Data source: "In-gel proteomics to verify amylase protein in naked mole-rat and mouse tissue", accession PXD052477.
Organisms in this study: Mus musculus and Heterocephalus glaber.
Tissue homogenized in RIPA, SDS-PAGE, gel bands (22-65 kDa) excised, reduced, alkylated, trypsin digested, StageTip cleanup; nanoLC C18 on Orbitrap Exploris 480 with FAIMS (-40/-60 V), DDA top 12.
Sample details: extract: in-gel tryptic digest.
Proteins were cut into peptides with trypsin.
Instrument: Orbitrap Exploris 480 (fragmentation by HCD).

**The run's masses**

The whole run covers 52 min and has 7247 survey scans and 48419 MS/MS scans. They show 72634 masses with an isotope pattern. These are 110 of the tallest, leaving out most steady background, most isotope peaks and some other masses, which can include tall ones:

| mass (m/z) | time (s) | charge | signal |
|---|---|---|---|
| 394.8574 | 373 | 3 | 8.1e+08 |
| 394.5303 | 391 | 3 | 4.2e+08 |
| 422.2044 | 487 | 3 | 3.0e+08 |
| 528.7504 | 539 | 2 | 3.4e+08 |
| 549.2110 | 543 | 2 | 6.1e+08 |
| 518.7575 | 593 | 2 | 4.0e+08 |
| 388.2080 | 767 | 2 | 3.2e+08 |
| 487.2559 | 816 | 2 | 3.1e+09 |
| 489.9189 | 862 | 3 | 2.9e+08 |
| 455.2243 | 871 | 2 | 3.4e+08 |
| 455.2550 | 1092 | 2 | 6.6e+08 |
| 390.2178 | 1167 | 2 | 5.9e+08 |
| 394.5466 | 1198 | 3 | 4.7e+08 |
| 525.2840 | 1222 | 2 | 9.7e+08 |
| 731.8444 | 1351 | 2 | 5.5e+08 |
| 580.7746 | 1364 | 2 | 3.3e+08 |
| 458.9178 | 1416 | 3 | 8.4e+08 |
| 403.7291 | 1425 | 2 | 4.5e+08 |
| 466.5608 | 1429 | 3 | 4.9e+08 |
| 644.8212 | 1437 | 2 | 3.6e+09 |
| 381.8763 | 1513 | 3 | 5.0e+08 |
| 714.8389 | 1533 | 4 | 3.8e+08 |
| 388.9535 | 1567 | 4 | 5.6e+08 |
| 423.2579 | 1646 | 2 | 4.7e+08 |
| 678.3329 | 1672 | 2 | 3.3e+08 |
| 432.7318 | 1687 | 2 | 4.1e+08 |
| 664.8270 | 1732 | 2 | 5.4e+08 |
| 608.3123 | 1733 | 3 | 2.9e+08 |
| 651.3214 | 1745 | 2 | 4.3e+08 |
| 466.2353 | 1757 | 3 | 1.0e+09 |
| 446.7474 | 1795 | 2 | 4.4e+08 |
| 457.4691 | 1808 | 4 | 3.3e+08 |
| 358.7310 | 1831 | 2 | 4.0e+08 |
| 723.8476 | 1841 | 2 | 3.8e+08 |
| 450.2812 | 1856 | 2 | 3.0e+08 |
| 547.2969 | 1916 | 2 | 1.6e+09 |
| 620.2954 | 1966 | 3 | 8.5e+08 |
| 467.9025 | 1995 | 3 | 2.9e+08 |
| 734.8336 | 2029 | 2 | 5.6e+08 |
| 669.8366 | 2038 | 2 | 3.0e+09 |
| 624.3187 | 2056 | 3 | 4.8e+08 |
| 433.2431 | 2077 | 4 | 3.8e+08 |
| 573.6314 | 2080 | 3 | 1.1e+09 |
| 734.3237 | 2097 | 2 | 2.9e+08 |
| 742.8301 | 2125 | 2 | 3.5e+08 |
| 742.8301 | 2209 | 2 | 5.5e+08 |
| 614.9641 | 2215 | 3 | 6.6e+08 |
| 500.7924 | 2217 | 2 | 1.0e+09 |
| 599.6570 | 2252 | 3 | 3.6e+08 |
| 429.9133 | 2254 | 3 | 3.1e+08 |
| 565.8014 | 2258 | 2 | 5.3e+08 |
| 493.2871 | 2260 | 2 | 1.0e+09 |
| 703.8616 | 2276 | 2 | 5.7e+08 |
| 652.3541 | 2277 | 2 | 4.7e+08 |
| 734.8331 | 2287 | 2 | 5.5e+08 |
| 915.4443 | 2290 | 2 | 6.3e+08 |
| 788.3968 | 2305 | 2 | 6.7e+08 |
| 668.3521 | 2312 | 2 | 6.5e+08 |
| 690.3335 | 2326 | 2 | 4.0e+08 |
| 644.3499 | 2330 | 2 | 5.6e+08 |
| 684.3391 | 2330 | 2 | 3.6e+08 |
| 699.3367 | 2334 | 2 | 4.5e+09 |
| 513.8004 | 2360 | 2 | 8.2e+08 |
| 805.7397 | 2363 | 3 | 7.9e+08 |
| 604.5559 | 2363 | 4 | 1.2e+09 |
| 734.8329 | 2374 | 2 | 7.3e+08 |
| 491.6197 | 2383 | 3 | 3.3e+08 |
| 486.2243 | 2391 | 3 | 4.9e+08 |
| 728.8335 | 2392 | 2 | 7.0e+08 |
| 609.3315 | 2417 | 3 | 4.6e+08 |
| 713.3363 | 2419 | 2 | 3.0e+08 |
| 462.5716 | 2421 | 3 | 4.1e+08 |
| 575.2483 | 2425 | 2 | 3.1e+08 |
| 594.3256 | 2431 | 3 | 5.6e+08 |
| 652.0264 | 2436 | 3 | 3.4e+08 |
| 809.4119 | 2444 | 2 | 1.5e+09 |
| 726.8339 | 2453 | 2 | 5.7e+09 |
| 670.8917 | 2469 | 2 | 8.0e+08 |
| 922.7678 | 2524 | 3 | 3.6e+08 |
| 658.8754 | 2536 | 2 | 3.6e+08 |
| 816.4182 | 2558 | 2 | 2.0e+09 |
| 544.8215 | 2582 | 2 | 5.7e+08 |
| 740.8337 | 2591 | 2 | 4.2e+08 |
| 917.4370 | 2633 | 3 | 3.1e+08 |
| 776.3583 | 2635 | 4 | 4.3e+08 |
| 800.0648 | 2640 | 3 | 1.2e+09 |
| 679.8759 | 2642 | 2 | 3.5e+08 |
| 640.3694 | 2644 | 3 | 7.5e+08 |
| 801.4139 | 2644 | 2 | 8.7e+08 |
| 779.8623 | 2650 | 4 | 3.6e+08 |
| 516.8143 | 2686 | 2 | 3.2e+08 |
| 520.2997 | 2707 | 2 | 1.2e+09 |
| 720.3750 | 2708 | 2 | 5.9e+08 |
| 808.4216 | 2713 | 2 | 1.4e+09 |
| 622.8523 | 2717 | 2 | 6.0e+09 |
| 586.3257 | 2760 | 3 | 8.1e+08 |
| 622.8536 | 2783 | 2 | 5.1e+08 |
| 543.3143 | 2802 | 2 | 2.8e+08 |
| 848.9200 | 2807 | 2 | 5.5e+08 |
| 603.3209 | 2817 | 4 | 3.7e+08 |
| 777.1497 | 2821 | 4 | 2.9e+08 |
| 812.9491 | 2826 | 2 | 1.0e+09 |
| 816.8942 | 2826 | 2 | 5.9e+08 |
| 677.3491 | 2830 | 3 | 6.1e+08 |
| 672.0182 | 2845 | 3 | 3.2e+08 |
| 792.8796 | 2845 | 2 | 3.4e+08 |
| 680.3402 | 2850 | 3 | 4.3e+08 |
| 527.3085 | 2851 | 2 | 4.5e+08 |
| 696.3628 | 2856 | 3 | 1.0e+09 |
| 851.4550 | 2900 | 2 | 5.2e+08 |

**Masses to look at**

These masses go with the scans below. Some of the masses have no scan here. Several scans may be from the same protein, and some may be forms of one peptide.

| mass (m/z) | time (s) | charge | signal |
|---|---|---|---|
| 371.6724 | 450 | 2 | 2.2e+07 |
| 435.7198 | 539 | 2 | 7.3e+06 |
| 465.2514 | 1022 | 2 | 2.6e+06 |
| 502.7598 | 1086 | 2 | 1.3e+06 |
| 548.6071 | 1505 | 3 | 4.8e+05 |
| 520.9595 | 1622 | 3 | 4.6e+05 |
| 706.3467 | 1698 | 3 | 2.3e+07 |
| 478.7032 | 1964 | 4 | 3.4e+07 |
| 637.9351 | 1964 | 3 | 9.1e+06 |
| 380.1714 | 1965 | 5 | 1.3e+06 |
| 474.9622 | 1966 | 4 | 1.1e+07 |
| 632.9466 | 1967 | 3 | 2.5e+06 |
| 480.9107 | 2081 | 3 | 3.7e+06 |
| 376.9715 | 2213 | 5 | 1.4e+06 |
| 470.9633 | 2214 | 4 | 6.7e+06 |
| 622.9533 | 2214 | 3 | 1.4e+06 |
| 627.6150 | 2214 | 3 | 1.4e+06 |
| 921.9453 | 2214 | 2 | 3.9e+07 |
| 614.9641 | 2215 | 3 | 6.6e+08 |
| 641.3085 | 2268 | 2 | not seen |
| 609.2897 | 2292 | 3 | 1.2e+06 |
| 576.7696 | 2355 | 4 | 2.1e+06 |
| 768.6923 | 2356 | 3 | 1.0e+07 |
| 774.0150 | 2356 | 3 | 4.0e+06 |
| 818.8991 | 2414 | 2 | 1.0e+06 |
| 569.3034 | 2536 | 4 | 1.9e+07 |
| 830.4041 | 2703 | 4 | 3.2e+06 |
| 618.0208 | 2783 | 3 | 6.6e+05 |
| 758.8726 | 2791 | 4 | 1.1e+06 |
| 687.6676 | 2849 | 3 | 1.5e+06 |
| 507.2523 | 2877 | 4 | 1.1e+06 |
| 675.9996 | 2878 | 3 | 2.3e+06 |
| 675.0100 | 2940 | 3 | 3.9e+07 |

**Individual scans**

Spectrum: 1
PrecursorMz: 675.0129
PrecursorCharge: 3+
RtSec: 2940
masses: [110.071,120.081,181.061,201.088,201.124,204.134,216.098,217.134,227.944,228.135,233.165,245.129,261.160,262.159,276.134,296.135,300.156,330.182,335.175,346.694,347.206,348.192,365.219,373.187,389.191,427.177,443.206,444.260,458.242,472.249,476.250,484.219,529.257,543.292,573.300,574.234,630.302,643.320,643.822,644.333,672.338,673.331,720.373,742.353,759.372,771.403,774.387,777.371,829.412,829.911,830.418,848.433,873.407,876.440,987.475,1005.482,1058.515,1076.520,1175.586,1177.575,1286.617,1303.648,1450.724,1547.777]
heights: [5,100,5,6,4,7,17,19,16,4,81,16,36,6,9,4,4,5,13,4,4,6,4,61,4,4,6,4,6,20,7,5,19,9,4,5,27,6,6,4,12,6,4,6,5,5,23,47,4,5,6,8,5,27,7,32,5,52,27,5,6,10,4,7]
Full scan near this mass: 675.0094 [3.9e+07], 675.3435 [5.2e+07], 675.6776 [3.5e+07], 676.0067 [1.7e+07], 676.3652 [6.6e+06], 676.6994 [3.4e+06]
Peptide candidates:
  FLSQPFQVAEVFTGHMGK, probability 99%
Assigned peaks: immonium F 120.081, a_2 233.165, internal-QPF 373.187, y_10 1076.520, y_7 777.371, b_2 261.160, y_9 1005.482, y_6 630.302, y_11 1175.586, y_8 876.440, y_14^2 774.387, y_5 529.257, internal-PF-28 217.134, internal-SQ 216.098, internal-PF 245.129, y_3 335.175, internal-PFQVAE 672.338, y_12 1303.648, internal-PFQVA 543.292, internal-FQ 276.134, b_7 848.433, y_2 204.134, y_14 1547.777, b_4 476.250, y_9-18 987.475, b_3 348.192, b_7-18 830.418, b_4-18 458.242, y_12-18^2 13C 643.822, internal-FTGH 443.206, internal-AE 201.088, y_12-18^2 643.320, y_12-17 1286.617, b_3-18 330.182, y_15-17^2 829.911, immonium H 110.071, y_10-18 1058.515, y_13 1450.724, b_6 720.373, internal-LS 201.124, internal-VAE 300.156, y_7^2 389.191, internal-QV 228.135, internal-TGHM 427.177, y_15-18^2 829.412, internal-TGH 296.135, b_5 573.300

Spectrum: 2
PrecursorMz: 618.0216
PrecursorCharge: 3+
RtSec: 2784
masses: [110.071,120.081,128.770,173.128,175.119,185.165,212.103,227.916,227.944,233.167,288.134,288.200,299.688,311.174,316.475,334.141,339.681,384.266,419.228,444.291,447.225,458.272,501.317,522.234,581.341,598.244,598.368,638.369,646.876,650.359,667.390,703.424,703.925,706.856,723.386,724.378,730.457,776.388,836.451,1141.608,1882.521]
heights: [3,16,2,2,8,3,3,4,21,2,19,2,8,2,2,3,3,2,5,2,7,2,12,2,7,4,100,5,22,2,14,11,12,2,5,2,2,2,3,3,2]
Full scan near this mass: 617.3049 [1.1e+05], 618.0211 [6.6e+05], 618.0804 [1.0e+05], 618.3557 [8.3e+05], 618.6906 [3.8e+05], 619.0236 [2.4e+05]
Peptide candidates: unknown

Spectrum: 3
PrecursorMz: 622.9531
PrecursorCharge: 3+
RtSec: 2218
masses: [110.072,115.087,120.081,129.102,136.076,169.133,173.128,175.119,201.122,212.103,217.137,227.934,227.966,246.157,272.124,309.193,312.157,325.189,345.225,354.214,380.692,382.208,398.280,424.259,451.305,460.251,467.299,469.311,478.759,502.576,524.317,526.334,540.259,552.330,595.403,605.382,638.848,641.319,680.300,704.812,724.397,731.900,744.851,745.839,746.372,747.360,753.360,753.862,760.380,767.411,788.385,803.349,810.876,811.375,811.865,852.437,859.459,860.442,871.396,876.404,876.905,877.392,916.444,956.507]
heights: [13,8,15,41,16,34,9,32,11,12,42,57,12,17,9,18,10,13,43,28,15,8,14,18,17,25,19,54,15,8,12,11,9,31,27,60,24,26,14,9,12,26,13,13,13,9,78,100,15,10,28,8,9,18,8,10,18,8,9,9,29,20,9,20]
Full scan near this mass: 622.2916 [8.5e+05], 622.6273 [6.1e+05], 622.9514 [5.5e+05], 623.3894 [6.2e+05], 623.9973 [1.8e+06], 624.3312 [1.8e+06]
Peptide candidates:
  IMDPNIVGNEHYDVAR and an aluminium ion in place of three protons (+23.958 Da), position not fixed by the fragments, probability 90%
Assigned peaks: y_3 345.225, a_2 217.137, y_1 175.119, y_4 460.251, y_15^2 877.392, internal-PNIV 424.259, y_2 246.157, immonium Y 136.076, y_6^2 380.692, y_6 760.380, internal-PNI 325.189, y_13-17^2 745.839, immonium H 110.072, y_5^2 312.157, y_14^2 811.865, y_14-17^2 803.349

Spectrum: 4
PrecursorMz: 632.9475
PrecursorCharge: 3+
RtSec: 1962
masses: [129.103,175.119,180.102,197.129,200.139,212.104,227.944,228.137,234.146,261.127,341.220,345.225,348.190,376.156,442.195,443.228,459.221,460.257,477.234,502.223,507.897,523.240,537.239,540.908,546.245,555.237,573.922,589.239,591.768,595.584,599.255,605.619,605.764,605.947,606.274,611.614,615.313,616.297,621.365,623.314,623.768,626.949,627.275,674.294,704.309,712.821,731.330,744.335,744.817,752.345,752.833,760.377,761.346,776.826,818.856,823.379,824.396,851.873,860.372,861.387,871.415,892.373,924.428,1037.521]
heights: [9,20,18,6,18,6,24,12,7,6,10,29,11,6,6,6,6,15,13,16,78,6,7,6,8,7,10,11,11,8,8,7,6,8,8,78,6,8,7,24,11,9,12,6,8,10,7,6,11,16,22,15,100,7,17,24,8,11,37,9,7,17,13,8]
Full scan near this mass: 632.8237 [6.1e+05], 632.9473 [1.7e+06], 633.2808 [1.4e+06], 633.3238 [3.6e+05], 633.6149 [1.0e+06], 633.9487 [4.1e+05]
Relative to scan 3, the neutral mass is about 29.98 Da heavier. Shared peaks include scan 3's y_1, y_3, y_4 and y_6. Moved by the same mass, divided by the ion's charge: scan 3's y_15^2 to 892.373.
Peptide candidates:
  IM[+15.9949]DPNIVGNEHYDVAR and a calcium ion in place of two protons (+37.947 Da), position not fixed by the fragments, probability 90%
Assigned peaks: y_13^2 761.346, y_13^3 507.897, precursor-64^3 611.614, y_15-64^2 860.372, y_3 345.225, y_5 623.314, y_13-17^2 752.833, y_1 175.119, y_15^2 892.373, y_14^2 818.856, y_13-18^2 752.345, y_4 460.257, y_6 760.377, precursor-17^3 627.275, y_12^2 712.821, precursor-18^3 626.949, y_12-17^2 704.309, y_10^2 599.255, b_2 261.127, y_4-17 443.228, b_3 376.156, b_2-64 197.129

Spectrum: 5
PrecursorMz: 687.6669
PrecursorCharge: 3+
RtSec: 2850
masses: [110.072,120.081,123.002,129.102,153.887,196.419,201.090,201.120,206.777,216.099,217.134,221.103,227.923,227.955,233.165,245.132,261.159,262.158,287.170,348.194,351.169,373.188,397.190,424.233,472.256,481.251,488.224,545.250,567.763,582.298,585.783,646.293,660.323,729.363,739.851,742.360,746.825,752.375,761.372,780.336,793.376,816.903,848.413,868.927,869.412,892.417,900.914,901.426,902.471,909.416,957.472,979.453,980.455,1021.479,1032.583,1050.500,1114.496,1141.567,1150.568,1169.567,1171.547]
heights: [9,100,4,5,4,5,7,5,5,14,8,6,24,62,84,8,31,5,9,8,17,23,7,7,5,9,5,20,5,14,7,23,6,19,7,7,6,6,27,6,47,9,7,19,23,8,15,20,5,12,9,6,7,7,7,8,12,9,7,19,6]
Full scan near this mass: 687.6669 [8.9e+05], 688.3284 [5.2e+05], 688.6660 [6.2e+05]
Peptide candidates: not identified

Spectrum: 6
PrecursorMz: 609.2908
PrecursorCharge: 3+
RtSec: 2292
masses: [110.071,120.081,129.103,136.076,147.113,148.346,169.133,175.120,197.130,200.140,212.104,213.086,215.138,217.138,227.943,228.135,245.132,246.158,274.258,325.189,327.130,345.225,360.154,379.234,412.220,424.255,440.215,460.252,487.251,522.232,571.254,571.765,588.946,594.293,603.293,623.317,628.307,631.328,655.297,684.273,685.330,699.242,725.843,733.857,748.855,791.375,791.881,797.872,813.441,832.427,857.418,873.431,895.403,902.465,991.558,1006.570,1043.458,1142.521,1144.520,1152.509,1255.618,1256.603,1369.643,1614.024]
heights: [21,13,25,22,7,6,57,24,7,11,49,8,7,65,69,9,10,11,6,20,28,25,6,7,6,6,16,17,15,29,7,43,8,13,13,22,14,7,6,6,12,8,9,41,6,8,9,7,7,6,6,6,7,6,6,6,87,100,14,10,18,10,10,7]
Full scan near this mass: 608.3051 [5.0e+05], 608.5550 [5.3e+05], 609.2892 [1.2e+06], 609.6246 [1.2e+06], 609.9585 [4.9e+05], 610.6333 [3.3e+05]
Compared with scan 3, the neutral mass is about 40.99 Da lighter. Recurring here: scan 3's y_1, y_2, y_3 and y_4. Moved by the same mass, divided by the ion's charge: that scan's y_14^2 to 791.375.
Peptide candidates:
  IMDPNIVGN[-17.0265]EHYDVAR, probability 70%
  anything else, probability 30%
Assigned peaks: y_10 1142.521, y_9 1043.458, a_2 217.138, internal-PN 212.104, y_10^2 571.765, y_13^2 733.857, y_9^2 522.232, internal-DPN 327.130, y_3 345.225, y_1 175.120, y_5 623.317, immonium Y 136.076, immonium H 110.071, internal-PNI 325.189, y_11 1255.618, y_4 460.252, internal-DPNI 440.215, y_11^2 628.307, precursor-18^3 603.293, y_12^2 685.330, internal-NI-28 200.140, y_2 246.158, b_2 245.132, y_12 1369.643, internal-NI 228.135, y_14^2 13C 791.881, internal-DP 213.086, y_14^2 791.375, b_5 571.254, b_3 360.154, internal-PNIV 424.255

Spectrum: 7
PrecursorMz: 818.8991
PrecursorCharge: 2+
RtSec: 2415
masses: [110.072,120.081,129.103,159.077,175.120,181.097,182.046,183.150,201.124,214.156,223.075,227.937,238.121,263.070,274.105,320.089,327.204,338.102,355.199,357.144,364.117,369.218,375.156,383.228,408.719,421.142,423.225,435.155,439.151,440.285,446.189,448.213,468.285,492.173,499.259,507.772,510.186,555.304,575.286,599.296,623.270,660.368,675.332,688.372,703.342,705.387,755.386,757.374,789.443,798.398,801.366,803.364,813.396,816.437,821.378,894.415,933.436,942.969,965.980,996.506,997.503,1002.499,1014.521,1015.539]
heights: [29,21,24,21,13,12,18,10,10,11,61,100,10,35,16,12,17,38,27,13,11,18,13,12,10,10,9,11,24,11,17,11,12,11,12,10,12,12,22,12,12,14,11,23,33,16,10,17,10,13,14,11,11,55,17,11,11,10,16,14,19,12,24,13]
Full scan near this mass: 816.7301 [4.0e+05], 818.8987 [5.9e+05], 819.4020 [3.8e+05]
Peptide candidates:
  IPSAVGYQPTLATDM[+15.9949]G, probability 99%
Assigned peaks: y_2 223.075, b_8 816.437, y_3 338.102, internal-PSAV 355.199, y_4 439.151, b_10 1014.521, b_7 688.372, internal-PSAVGY 575.286, y_2-64 159.077, b_10-17 997.503, b_4 369.218, y_8-64 757.374, y_5-64 446.189, y_8 821.378, y_3-64 274.105, b_10-18 996.506, y_3-18 320.089, b_5 468.285, y_5 510.186, internal-PTLA 383.228, y_6 623.270, y_8-18 803.364, internal-TDM[+15.9949] 364.117, a_5 440.285, internal-ATDM[+15.9949] 435.155, y_5-18 492.173, y_4-18 421.142, a_2 183.150

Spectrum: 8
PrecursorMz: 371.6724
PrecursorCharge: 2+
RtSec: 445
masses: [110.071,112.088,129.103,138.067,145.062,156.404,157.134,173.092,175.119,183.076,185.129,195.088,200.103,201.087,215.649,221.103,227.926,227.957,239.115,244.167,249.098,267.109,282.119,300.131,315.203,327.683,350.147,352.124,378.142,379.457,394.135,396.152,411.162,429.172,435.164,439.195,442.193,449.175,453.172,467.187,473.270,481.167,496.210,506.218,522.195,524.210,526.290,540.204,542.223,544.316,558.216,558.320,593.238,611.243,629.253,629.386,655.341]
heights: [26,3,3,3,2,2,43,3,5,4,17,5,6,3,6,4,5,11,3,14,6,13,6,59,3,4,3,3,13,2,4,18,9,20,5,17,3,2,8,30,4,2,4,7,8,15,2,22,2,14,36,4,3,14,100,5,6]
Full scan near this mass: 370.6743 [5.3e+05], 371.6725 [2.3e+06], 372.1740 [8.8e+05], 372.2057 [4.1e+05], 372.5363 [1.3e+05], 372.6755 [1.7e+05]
Peptide candidates:
  LAEEHGS, probability 95%
Assigned peaks: y_6 629.253, y_3 300.131, a_2 157.134, y_5 558.216, internal-AEEH 467.187, immonium H 110.071, y_5-18 540.204, y_4 429.172, internal-EEH 396.152, b_2 185.129, y_6-18 611.243, internal-EEH-18 378.142, internal-EH 267.109, y_4-18 411.162, internal-EEHG 453.172, y_3-18 282.119, internal-EH-18 249.098, internal-HG 195.088, internal-AE-18 183.076, internal-EH-28 239.115, internal-AE 201.087, internal-AE-28 173.092, y_2-18 145.062

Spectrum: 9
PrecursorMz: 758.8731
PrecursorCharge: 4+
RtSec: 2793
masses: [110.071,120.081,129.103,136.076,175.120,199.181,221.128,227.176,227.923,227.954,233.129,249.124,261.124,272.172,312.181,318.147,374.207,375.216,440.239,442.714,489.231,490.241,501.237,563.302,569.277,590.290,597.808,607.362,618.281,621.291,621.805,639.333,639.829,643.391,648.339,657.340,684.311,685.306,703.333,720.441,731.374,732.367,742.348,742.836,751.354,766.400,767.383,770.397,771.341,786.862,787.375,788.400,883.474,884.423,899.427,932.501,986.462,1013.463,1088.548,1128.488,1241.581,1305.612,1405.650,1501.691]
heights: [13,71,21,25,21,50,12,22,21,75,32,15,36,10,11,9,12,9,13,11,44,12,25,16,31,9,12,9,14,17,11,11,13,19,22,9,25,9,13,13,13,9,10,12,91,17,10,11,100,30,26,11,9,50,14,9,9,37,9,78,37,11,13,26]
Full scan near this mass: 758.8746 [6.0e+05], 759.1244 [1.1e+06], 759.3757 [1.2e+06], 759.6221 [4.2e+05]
Peptide candidates:
  LIKDHLFEESTFAPYIDELSDEQHR, probability 99%
Assigned peaks: y_6 771.341, y_12^2 751.354, y_9 1128.488, immonium F 120.081, y_7 884.423, a_2 199.181, y_8 1013.463, y_10 1241.581, internal-PY 261.124, internal-PY-28 233.129, y_4 569.277, y_13^2 786.862, y_12 1501.691, y_5 684.311, y_12^3 501.237, immonium Y 136.076, b_11-18^2 648.339, b_2 227.176, y_1 175.120, b_13^2 766.400, y_10^2 621.291, b_9^2 563.302, internal-TF 249.124, internal-PYIDE 618.281, immonium H 110.071, b_6 720.441, y_3 440.239, y_12-17^2 742.836, internal-PYI 374.207, b_10-18^2 597.808, internal-TF-28 221.128, y_7^2 442.714, y_2 312.181, y_12-18^2 742.348, b_5 607.362, b_11^2 657.340

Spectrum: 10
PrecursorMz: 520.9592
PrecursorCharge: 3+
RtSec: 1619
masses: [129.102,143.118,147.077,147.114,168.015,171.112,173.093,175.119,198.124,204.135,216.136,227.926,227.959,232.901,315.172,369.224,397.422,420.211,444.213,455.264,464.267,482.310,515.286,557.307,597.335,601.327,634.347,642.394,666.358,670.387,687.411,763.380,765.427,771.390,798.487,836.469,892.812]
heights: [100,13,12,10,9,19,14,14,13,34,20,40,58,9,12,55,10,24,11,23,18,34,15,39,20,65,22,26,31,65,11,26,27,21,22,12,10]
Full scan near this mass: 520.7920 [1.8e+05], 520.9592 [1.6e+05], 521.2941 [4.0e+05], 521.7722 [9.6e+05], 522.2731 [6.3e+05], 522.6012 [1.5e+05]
Peptide candidates:
  GRTELLKETISEGK, probability 99%
Assigned peaks: y_1-18 129.102, b_6 670.387, b_5 557.307, y_2 204.135, a_6 642.394, y_7 763.380, y_4 420.211, b_8-18^2 455.264, y_6 634.347, b_7 798.487, b_8^2 464.267, precursor-17^3 515.286, b_3 315.172, b_4 444.213, y_1 147.114

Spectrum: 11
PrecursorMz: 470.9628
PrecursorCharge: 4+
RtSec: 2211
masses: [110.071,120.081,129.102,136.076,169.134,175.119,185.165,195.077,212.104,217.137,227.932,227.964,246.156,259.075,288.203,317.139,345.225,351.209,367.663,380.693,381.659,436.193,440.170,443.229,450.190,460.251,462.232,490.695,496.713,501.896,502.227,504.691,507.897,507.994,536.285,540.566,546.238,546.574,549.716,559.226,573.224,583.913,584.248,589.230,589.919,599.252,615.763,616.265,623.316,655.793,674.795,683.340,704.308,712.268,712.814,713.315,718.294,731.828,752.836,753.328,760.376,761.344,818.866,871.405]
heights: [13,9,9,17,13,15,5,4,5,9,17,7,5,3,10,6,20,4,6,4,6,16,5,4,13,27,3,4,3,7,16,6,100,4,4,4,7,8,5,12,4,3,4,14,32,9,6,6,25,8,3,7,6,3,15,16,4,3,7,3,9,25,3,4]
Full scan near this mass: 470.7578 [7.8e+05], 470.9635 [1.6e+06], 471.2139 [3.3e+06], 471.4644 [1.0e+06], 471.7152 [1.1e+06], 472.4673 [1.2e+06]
Relative to scan 4, the neutral mass is about 16.00 Da lighter. The peaks in common include that scan's y_3, y_4, y_5, y_6, y_10^2, y_12^2, y_13^2 and y_13^3.
Peptide candidates:
  IMDPNIVGNEHYDVAR with a calcium ion in place of two protons (+37.947 Da); the site is not settled, probability 90%
Assigned peaks: y_13^3 507.897, y_15^3 589.919, y_4 460.251, y_5 623.316, y_13^2 761.344, y_3 345.225, immonium Y 136.076, y_12^2 13C 713.315, y_1 175.119, y_12^2 712.814, immonium H 110.071, a_2 217.137, y_10^2 599.252, y_6 760.376, y_11^2 655.793, y_14^3 13C 546.574, y_13-17^2 752.836, y_14^3 546.238, y_12-17^2 704.308, internal-PN 212.104, y_2 246.156, y_9^2 549.716, y_6^2 380.693, y_4-17 443.229

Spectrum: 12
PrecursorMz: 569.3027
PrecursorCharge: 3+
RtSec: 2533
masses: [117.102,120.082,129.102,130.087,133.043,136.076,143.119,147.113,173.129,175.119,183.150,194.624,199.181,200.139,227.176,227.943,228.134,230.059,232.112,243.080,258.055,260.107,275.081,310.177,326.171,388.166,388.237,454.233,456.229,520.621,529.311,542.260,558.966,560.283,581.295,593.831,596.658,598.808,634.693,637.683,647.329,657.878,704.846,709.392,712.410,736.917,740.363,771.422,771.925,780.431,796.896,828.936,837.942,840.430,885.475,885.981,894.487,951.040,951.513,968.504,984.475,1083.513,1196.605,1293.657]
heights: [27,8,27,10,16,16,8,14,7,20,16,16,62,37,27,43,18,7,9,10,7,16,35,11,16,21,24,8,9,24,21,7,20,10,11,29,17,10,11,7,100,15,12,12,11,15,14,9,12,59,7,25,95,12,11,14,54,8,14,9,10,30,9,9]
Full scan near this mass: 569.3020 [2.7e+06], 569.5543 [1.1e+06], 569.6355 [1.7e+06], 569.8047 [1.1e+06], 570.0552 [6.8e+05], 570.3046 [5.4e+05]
Peptide candidates:
  ILADPLDQMKAEAYK, probability 99%
Assigned peaks: y_11^2 647.329, a_2 199.181, y_9 1083.513, b_2 227.176, y_1-18 129.102, internal-DPL 326.171, immonium Y 136.076, y_1 147.113, y_13^2 740.363, y_6 709.392, y_12^2 704.846, y_7 840.430, y_5 581.295, y_2 310.177, y_10^2 598.808, y_1-17 130.087, y_10 1196.605, y_11 1293.657, internal-PLDQ 454.233, y_14^2 796.896, y_9^2 542.260

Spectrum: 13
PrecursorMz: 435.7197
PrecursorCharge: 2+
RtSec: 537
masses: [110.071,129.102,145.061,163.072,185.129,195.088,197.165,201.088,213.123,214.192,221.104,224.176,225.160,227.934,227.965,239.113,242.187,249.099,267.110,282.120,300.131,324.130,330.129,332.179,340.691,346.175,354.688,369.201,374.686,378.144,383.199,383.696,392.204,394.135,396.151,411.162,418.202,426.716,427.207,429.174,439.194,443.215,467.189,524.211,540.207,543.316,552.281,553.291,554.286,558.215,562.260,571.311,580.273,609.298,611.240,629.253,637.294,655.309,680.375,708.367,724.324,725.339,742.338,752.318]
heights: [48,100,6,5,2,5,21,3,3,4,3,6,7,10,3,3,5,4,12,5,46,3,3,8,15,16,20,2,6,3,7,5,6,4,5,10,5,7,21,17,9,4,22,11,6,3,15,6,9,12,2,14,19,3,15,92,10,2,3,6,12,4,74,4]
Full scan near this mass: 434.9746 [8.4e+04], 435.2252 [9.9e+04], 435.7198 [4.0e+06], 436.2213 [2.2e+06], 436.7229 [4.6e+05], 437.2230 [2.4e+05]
Against scan 8, the neutral mass is about 128.09 Da heavier. Shared peaks include that scan's y_3, y_4, y_5 and y_6.
Peptide candidates:
  KLAEEHGS, probability 99%
Assigned peaks: y_6 629.253, y_7 742.338, immonium H 110.071, y_3 300.131, internal-AEEH 467.189, precursor-17^2 427.207, b_6^2 354.688, y_4 429.174, b_6-17^2 346.175, y_6-18 611.240, b_5 571.311, y_7-18 724.324, internal-EH 267.110, y_5 558.215, y_4-18 411.162, b_5-17 554.286, precursor-18^2 426.716, b_7^2 383.199, b_2-17 225.160, b_6 708.367, b_2-18 224.176, y_2-18 145.061, y_5-18 540.207, b_7-17^2 374.686, b_2 242.187, internal-EEH 396.151, internal-HG 195.088, y_3-18 282.120, y_2 163.072, a_2 214.192, internal-LAEE 443.215, internal-EH-18 249.099, internal-AEE 330.129, internal-EHG 324.130, b_4-17^2 213.123, a_5 543.316, internal-AE 201.088, internal-EEH-18 378.144, a_6 680.375, internal-EH-28 239.113, internal-LA 185.129

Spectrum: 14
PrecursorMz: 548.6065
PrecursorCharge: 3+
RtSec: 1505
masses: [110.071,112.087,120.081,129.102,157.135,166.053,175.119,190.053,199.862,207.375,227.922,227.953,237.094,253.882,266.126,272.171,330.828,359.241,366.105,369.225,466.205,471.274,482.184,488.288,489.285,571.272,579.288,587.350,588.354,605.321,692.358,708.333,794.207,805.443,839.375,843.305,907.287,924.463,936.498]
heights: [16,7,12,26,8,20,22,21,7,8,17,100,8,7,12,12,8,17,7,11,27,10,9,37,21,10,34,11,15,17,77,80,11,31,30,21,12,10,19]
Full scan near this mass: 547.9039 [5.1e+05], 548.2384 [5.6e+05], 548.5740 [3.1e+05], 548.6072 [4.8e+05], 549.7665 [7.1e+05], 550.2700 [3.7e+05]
Peptide candidates:
  HQEALEMISNSKEK, probability 99%
Assigned peaks: b_6 708.333, y_6 692.358, b_5 579.288, y_7 805.443, b_7 839.375, b_4 466.205, y_1-18 129.102, y_5 605.321, immonium H 110.071, b_2 266.126

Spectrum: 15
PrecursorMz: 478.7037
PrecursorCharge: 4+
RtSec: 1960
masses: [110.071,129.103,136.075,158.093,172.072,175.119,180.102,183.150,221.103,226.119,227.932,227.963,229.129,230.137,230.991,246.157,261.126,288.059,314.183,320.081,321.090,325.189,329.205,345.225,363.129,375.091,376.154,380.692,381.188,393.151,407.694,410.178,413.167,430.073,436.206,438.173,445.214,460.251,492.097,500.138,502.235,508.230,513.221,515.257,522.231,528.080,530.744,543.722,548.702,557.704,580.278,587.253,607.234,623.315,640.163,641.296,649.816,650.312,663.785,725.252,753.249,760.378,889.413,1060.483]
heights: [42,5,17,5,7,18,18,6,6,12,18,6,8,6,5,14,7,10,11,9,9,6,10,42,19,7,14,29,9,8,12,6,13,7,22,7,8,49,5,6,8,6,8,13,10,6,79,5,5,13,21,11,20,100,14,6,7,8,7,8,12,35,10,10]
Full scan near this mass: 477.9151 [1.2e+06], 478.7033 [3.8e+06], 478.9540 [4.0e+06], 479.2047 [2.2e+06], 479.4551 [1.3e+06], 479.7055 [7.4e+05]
Relative to scan 4, the neutral mass is about 14.97 Da heavier. Recurring here: that scan's b_2, y_1, y_3, y_4, y_5 and y_6.
Peptide candidates:
  IM[+15.9949]DPNIVGNEHYDVAR with an iron(III) ion in place of three protons (+52.911 Da) (unlocalised), probability 90%
Assigned peaks: y_5 623.315, y_9^2 530.744, y_4 460.251, immonium H 110.071, y_3 345.225, y_6 760.378, y_6^2 380.692, y_7-18^2 436.206, y_10^2 580.278, y_1 175.119, immonium Y 136.075, y_2 246.157, b_5 640.163, b_6 753.249, y_7 889.413, y_9 1060.483, y_9-17^2 522.231, y_7^2 445.214, y_8^2 502.235, a_6 725.252, y_2-17 229.129, internal-GN 172.072, internal-GNEH 438.173, b_2 261.126, internal-PNI 325.189, y_1-17 158.093

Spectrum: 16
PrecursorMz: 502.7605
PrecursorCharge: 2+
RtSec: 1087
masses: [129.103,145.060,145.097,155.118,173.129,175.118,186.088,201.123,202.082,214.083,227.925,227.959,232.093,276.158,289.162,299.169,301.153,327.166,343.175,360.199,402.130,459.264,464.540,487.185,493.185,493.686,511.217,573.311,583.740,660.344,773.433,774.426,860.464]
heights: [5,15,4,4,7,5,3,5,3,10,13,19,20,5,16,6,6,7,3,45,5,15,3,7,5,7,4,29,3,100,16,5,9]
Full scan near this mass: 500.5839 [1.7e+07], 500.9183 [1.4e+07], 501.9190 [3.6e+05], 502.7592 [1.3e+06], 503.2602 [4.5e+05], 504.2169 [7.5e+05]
Peptide candidates:
  SGSLSNVAGGR, probability 99%
Assigned peaks: y_7 660.344, y_4 360.199, y_6 573.311, b_3 232.093, y_3 289.162, y_8 773.433, b_2 145.060, y_5 459.264, b_3-18 214.083, y_9 860.464, internal-SL-28 173.129, b_4-18 327.166, internal-SNV 301.153, internal-SL 201.123, y_1 175.118, internal-SN 202.082, internal-AGG 186.088, y_4-17 343.175

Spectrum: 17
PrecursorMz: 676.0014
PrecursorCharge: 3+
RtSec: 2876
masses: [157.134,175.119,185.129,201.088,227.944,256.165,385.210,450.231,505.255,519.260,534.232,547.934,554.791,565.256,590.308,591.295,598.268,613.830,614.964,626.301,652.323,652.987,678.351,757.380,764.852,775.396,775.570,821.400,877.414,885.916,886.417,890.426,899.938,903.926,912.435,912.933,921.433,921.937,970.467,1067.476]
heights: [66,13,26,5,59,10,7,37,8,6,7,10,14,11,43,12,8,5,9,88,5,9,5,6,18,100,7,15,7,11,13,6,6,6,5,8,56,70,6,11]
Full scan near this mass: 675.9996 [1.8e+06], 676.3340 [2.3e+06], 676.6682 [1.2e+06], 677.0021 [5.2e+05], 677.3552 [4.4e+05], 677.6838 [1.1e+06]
Peptide candidates:
  AIAELGIYPAVDPLDSTSR with a potassium ion in place of a proton (+37.956 Da) (unlocalised), probability 90%
Assigned peaks: y_7 775.396, y_17^2 13C 921.937, a_2 157.134, y_17^2 921.433, y_4 450.231, b_2 185.129, y_14^2 764.852, y_15^2 821.400, y_16^2 13C 886.417, y_1 175.119, y_5 565.256, y_16^2 885.916, b_3 256.165, y_17-17^2 912.933, y_11^2 598.268, y_16-17^2 877.414, b_4 385.210, y_7-18 757.380, y_18^3 652.323, y_17-18^2 912.435, y_6 678.351, internal-AE 201.088

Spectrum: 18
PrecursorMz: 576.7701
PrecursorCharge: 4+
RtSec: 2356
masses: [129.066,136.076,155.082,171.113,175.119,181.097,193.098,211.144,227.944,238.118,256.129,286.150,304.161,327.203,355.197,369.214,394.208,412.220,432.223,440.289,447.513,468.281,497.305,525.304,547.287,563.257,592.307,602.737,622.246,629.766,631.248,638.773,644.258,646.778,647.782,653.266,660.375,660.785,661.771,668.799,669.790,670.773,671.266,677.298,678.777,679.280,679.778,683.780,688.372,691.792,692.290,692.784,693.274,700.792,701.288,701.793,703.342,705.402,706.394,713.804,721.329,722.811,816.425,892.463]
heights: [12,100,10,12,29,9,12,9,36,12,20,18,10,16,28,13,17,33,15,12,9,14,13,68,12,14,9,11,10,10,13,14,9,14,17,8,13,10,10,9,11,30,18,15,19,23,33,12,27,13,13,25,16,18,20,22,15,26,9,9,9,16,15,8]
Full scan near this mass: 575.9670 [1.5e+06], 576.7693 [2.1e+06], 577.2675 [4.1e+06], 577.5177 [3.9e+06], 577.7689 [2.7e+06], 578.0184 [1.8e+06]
Compared with scan 7, this peptide measures about 667.27 Da heavier. Recurring here: that scan's b_4, b_5, b_7 and b_8.
Peptide candidates:
  IPSAVGYQPTLATDM[+15.9949]GTMQER + a sodium ion in place of a proton (+21.982 Da) (site open), probability 90%
Assigned peaks: immonium Y 136.076, b_6 525.304, internal-PSAVG 412.220, y_1 175.119, internal-PSAV 355.197, b_7 688.372, internal-PSA 256.129, y_2-18 286.150, y_3 432.223, b_8 816.425, b_5 468.281, y_4 563.257, a_7 660.375, a_6 497.305, b_4 369.214, a_5 440.289, internal-PSA-18 238.118, y_2 304.161, b_2 211.144, y_6 721.329

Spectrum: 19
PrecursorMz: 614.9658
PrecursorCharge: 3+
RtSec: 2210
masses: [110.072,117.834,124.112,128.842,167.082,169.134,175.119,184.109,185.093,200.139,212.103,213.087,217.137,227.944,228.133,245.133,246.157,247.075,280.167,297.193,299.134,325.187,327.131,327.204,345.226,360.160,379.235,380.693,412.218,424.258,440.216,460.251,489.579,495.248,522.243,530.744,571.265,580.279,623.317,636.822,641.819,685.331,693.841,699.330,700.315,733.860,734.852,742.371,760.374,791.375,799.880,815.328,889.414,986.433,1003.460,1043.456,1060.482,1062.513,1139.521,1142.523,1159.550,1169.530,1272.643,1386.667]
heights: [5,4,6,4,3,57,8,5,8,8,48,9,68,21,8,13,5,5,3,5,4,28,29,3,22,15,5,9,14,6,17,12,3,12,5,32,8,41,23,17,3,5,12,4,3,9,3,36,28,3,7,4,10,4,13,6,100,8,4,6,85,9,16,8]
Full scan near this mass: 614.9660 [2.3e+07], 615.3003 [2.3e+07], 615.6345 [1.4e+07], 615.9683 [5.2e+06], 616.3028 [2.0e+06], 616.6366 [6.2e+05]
Relative to scan 3, this peptide measures about 23.96 Da lighter. Shared peaks include scan 3's y_1, y_2, y_3, y_4, y_6 and y_6^2. Shifted by that mass, divided by the ion's charge: scan 3's y_14^2 to 799.880.
Peptide candidates:
  IMDPNIVGNEHYDVAR, probability 99%
Assigned peaks: y_9 1060.482, y_10 1159.550, a_2 217.137, internal-PN 212.103, y_10^2 580.279, y_13^2 742.371, y_9^2 530.744, internal-DPN 327.131, y_6 760.374, internal-PNI 325.187, y_5 623.317, y_3 345.226, y_11^2 636.822, internal-DPNI 440.216, y_11 1272.643, b_3 360.160, y_8 1003.460, b_2 245.133, y_4 460.251, y_12^2 693.841, y_13^3 495.248, y_7 889.414, y_13-17^2 733.860, internal-DP 213.087, y_6^2 380.693, internal-NI-28 200.139, y_1 175.119, internal-NI 228.133, y_12 1386.667, internal-DP-28 185.093, y_14^2 799.880, y_10-17 1142.523, y_9-17 1043.456, internal-PNIV 424.258, internal-MD 247.075, internal-PN-28 184.109, y_12-17^2 685.331, y_2 246.157, immonium H 110.072, y_8-17 986.433, internal-NIV 327.204, y_14-17^2 791.375

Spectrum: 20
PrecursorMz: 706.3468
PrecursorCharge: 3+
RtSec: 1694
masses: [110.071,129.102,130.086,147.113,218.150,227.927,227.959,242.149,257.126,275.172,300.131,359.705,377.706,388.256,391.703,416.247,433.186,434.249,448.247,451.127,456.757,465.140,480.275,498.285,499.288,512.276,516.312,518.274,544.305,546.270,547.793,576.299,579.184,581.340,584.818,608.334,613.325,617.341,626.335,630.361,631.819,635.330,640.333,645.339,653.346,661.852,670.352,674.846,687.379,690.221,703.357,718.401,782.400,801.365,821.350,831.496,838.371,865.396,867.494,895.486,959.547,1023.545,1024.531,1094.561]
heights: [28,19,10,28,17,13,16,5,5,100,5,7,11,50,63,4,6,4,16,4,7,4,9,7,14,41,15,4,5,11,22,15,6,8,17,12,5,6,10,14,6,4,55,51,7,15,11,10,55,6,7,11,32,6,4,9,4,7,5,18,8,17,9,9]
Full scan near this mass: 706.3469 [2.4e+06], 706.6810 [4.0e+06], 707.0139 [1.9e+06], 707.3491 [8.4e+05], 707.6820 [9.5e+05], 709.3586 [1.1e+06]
Peptide candidates: unassigned

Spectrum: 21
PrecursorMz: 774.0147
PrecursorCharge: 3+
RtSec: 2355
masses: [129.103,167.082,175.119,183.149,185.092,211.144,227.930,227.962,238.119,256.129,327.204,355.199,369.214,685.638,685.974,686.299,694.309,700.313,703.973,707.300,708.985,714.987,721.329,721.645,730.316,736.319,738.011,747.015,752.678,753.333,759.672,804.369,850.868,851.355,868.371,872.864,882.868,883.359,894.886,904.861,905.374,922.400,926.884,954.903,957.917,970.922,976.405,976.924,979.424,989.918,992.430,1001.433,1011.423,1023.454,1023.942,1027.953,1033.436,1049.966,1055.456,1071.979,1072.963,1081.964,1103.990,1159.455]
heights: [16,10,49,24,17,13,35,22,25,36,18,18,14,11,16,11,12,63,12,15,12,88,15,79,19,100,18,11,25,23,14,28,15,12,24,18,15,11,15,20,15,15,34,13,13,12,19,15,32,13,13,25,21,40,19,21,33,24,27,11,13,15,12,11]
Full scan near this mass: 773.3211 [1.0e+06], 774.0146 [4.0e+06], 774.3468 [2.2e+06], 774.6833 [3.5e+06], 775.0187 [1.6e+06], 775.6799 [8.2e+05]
Peptide candidates:
  IPSAVGYQPTLATDM[+15.9949]GTMQER, carrying a calcium ion in place of two protons (+37.947 Da) at an undetermined site, probability 30%
  anything else, probability 70%
Assigned peaks: y_20^3 736.319, y_1 175.119, y_19-64^2 1023.454, y_16^2 926.884, y_7-64 804.369, y_19^2 1055.456, precursor-64^3 752.678, y_7 868.371, a_2 183.149, y_17^2 976.405, y_6 721.329, y_16-64^2 894.886, b_4 369.214, b_2 211.144, y_20^2 1103.990, y_19^3 703.973, y_7-17 851.355, y_20-64^2 1071.979

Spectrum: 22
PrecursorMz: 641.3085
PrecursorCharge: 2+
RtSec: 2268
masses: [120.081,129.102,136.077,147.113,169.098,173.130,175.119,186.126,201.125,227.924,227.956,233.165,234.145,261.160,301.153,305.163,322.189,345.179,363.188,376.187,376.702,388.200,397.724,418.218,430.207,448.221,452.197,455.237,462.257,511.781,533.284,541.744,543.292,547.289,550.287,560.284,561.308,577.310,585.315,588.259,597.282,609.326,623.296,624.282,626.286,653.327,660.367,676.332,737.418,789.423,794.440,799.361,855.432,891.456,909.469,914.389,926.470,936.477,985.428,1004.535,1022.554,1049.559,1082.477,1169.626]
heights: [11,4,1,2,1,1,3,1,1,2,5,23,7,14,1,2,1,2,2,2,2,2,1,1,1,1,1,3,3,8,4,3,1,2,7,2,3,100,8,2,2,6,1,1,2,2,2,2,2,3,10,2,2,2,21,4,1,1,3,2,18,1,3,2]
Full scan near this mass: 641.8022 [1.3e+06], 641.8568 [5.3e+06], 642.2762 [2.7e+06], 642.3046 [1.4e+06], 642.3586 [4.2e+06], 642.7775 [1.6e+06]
Peptide candidates: no peptide assigned

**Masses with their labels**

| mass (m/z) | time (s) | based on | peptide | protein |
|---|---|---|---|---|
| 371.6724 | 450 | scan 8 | LAEEHGS | Atp5f1b |
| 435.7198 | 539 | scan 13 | KLAEEHGS | Atp5f1b |
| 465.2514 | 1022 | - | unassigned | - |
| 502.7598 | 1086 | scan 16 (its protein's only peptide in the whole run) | SGSLSNVAGGR | Caskin1 (rests on one peptide) |
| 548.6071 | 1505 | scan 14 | HQEALEMISNSKEK | Scrn3 |
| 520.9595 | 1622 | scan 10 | GRTELLKETISEGK | Mog |
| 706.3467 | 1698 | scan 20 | unassigned | - |
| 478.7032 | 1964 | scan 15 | IM[+15.9949]DPNIVGNEHYDVAR, carrying an iron(III) ion in place of three protons (+52.911 Da) at an undetermined site | Atp5f1b |
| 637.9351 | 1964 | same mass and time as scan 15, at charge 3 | IM[+15.9949]DPNIVGNEHYDVAR, carrying an iron(III) ion in place of three protons (+52.911 Da) at an undetermined site | Atp5f1b |
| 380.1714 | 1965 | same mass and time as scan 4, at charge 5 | IM[+15.9949]DPNIVGNEHYDVAR with a calcium ion in place of two protons (+37.947 Da); the site is not settled | Atp5f1b |
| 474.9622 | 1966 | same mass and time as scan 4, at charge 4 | IM[+15.9949]DPNIVGNEHYDVAR plus a calcium ion in place of two protons (+37.947 Da), site not determined | Atp5f1b |
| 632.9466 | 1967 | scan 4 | IM[+15.9949]DPNIVGNEHYDVAR with a calcium ion in place of two protons (+37.947 Da); the site is not settled | Atp5f1b |
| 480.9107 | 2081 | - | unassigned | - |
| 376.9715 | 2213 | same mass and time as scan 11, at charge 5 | IMDPNIVGNEHYDVAR + a calcium ion in place of two protons (+37.947 Da) (site open) | Atp5f1b |
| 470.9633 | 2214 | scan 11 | IMDPNIVGNEHYDVAR with a calcium ion in place of two protons (+37.947 Da) (unlocalised) | Atp5f1b |
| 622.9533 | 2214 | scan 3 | IMDPNIVGNEHYDVAR + an aluminium ion in place of three protons (+23.958 Da) (site open) | Atp5f1b |
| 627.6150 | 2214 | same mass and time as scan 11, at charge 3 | IMDPNIVGNEHYDVAR and a calcium ion in place of two protons (+37.947 Da), position not fixed by the fragments | Atp5f1b |
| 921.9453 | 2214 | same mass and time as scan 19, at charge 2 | IMDPNIVGNEHYDVAR | Atp5f1b |
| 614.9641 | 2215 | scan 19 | IMDPNIVGNEHYDVAR | Atp5f1b |
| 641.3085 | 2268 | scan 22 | unassigned | - |
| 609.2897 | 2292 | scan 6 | IMDPNIVGN[-17.0265]EHYDVAR (uncertain) | Atp5f1b, if the peptide is right |
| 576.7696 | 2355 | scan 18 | IPSAVGYQPTLATDM[+15.9949]GTMQER and a sodium ion in place of a proton (+21.982 Da), position not fixed by the fragments | Atp5f1b |
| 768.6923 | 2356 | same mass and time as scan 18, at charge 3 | IPSAVGYQPTLATDM[+15.9949]GTMQER with a sodium ion in place of a proton (+21.982 Da) (unlocalised) | Atp5f1b |
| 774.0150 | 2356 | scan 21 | IPSAVGYQPTLATDM[+15.9949]GTMQER with a calcium ion in place of two protons (+37.947 Da) (unlocalised) (only a guess) | Atp5f1b, if the peptide is right |
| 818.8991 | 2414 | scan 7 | IPSAVGYQPTLATDM[+15.9949]G | Atp5f1b |
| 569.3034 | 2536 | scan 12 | ILADPLDQMKAEAYK | Rtn1 |
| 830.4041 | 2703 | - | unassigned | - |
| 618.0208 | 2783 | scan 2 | unassigned | - |
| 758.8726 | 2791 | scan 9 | LIKDHLFEESTFAPYIDELSDEQHR | Rtn1 |
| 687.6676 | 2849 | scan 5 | unassigned | - |
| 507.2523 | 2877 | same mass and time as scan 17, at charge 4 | AIAELGIYPAVDPLDSTSR with a potassium ion in place of a proton (+37.956 Da) (unlocalised) | Atp5f1b |
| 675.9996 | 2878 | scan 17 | AIAELGIYPAVDPLDSTSR and a potassium ion in place of a proton (+37.956 Da), position not fixed by the fragments | Atp5f1b |
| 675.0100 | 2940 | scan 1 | FLSQPFQVAEVFTGHMGK | Atp5f1b |

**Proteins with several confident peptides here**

- Scans 1, 3, 4, 7, 8, 11, 13, 15, 17, 18 and 19: 7 peptides of ATP synthase F(1) complex catalytic subunit beta, mitochondrial (Atp5f1b, P56480, Mus musculus). These scans cover residues 325-345, 388-422, 463-480 and 522-529 of its 529 residues. Scans 6 and 21 may belong here too.
- Scans 9 and 12: 2 peptides of Reticulon-1 (Rtn1, Q8K0T0, Mus musculus). These scans cover residues 181-195 and 249-273 of its 780 residues.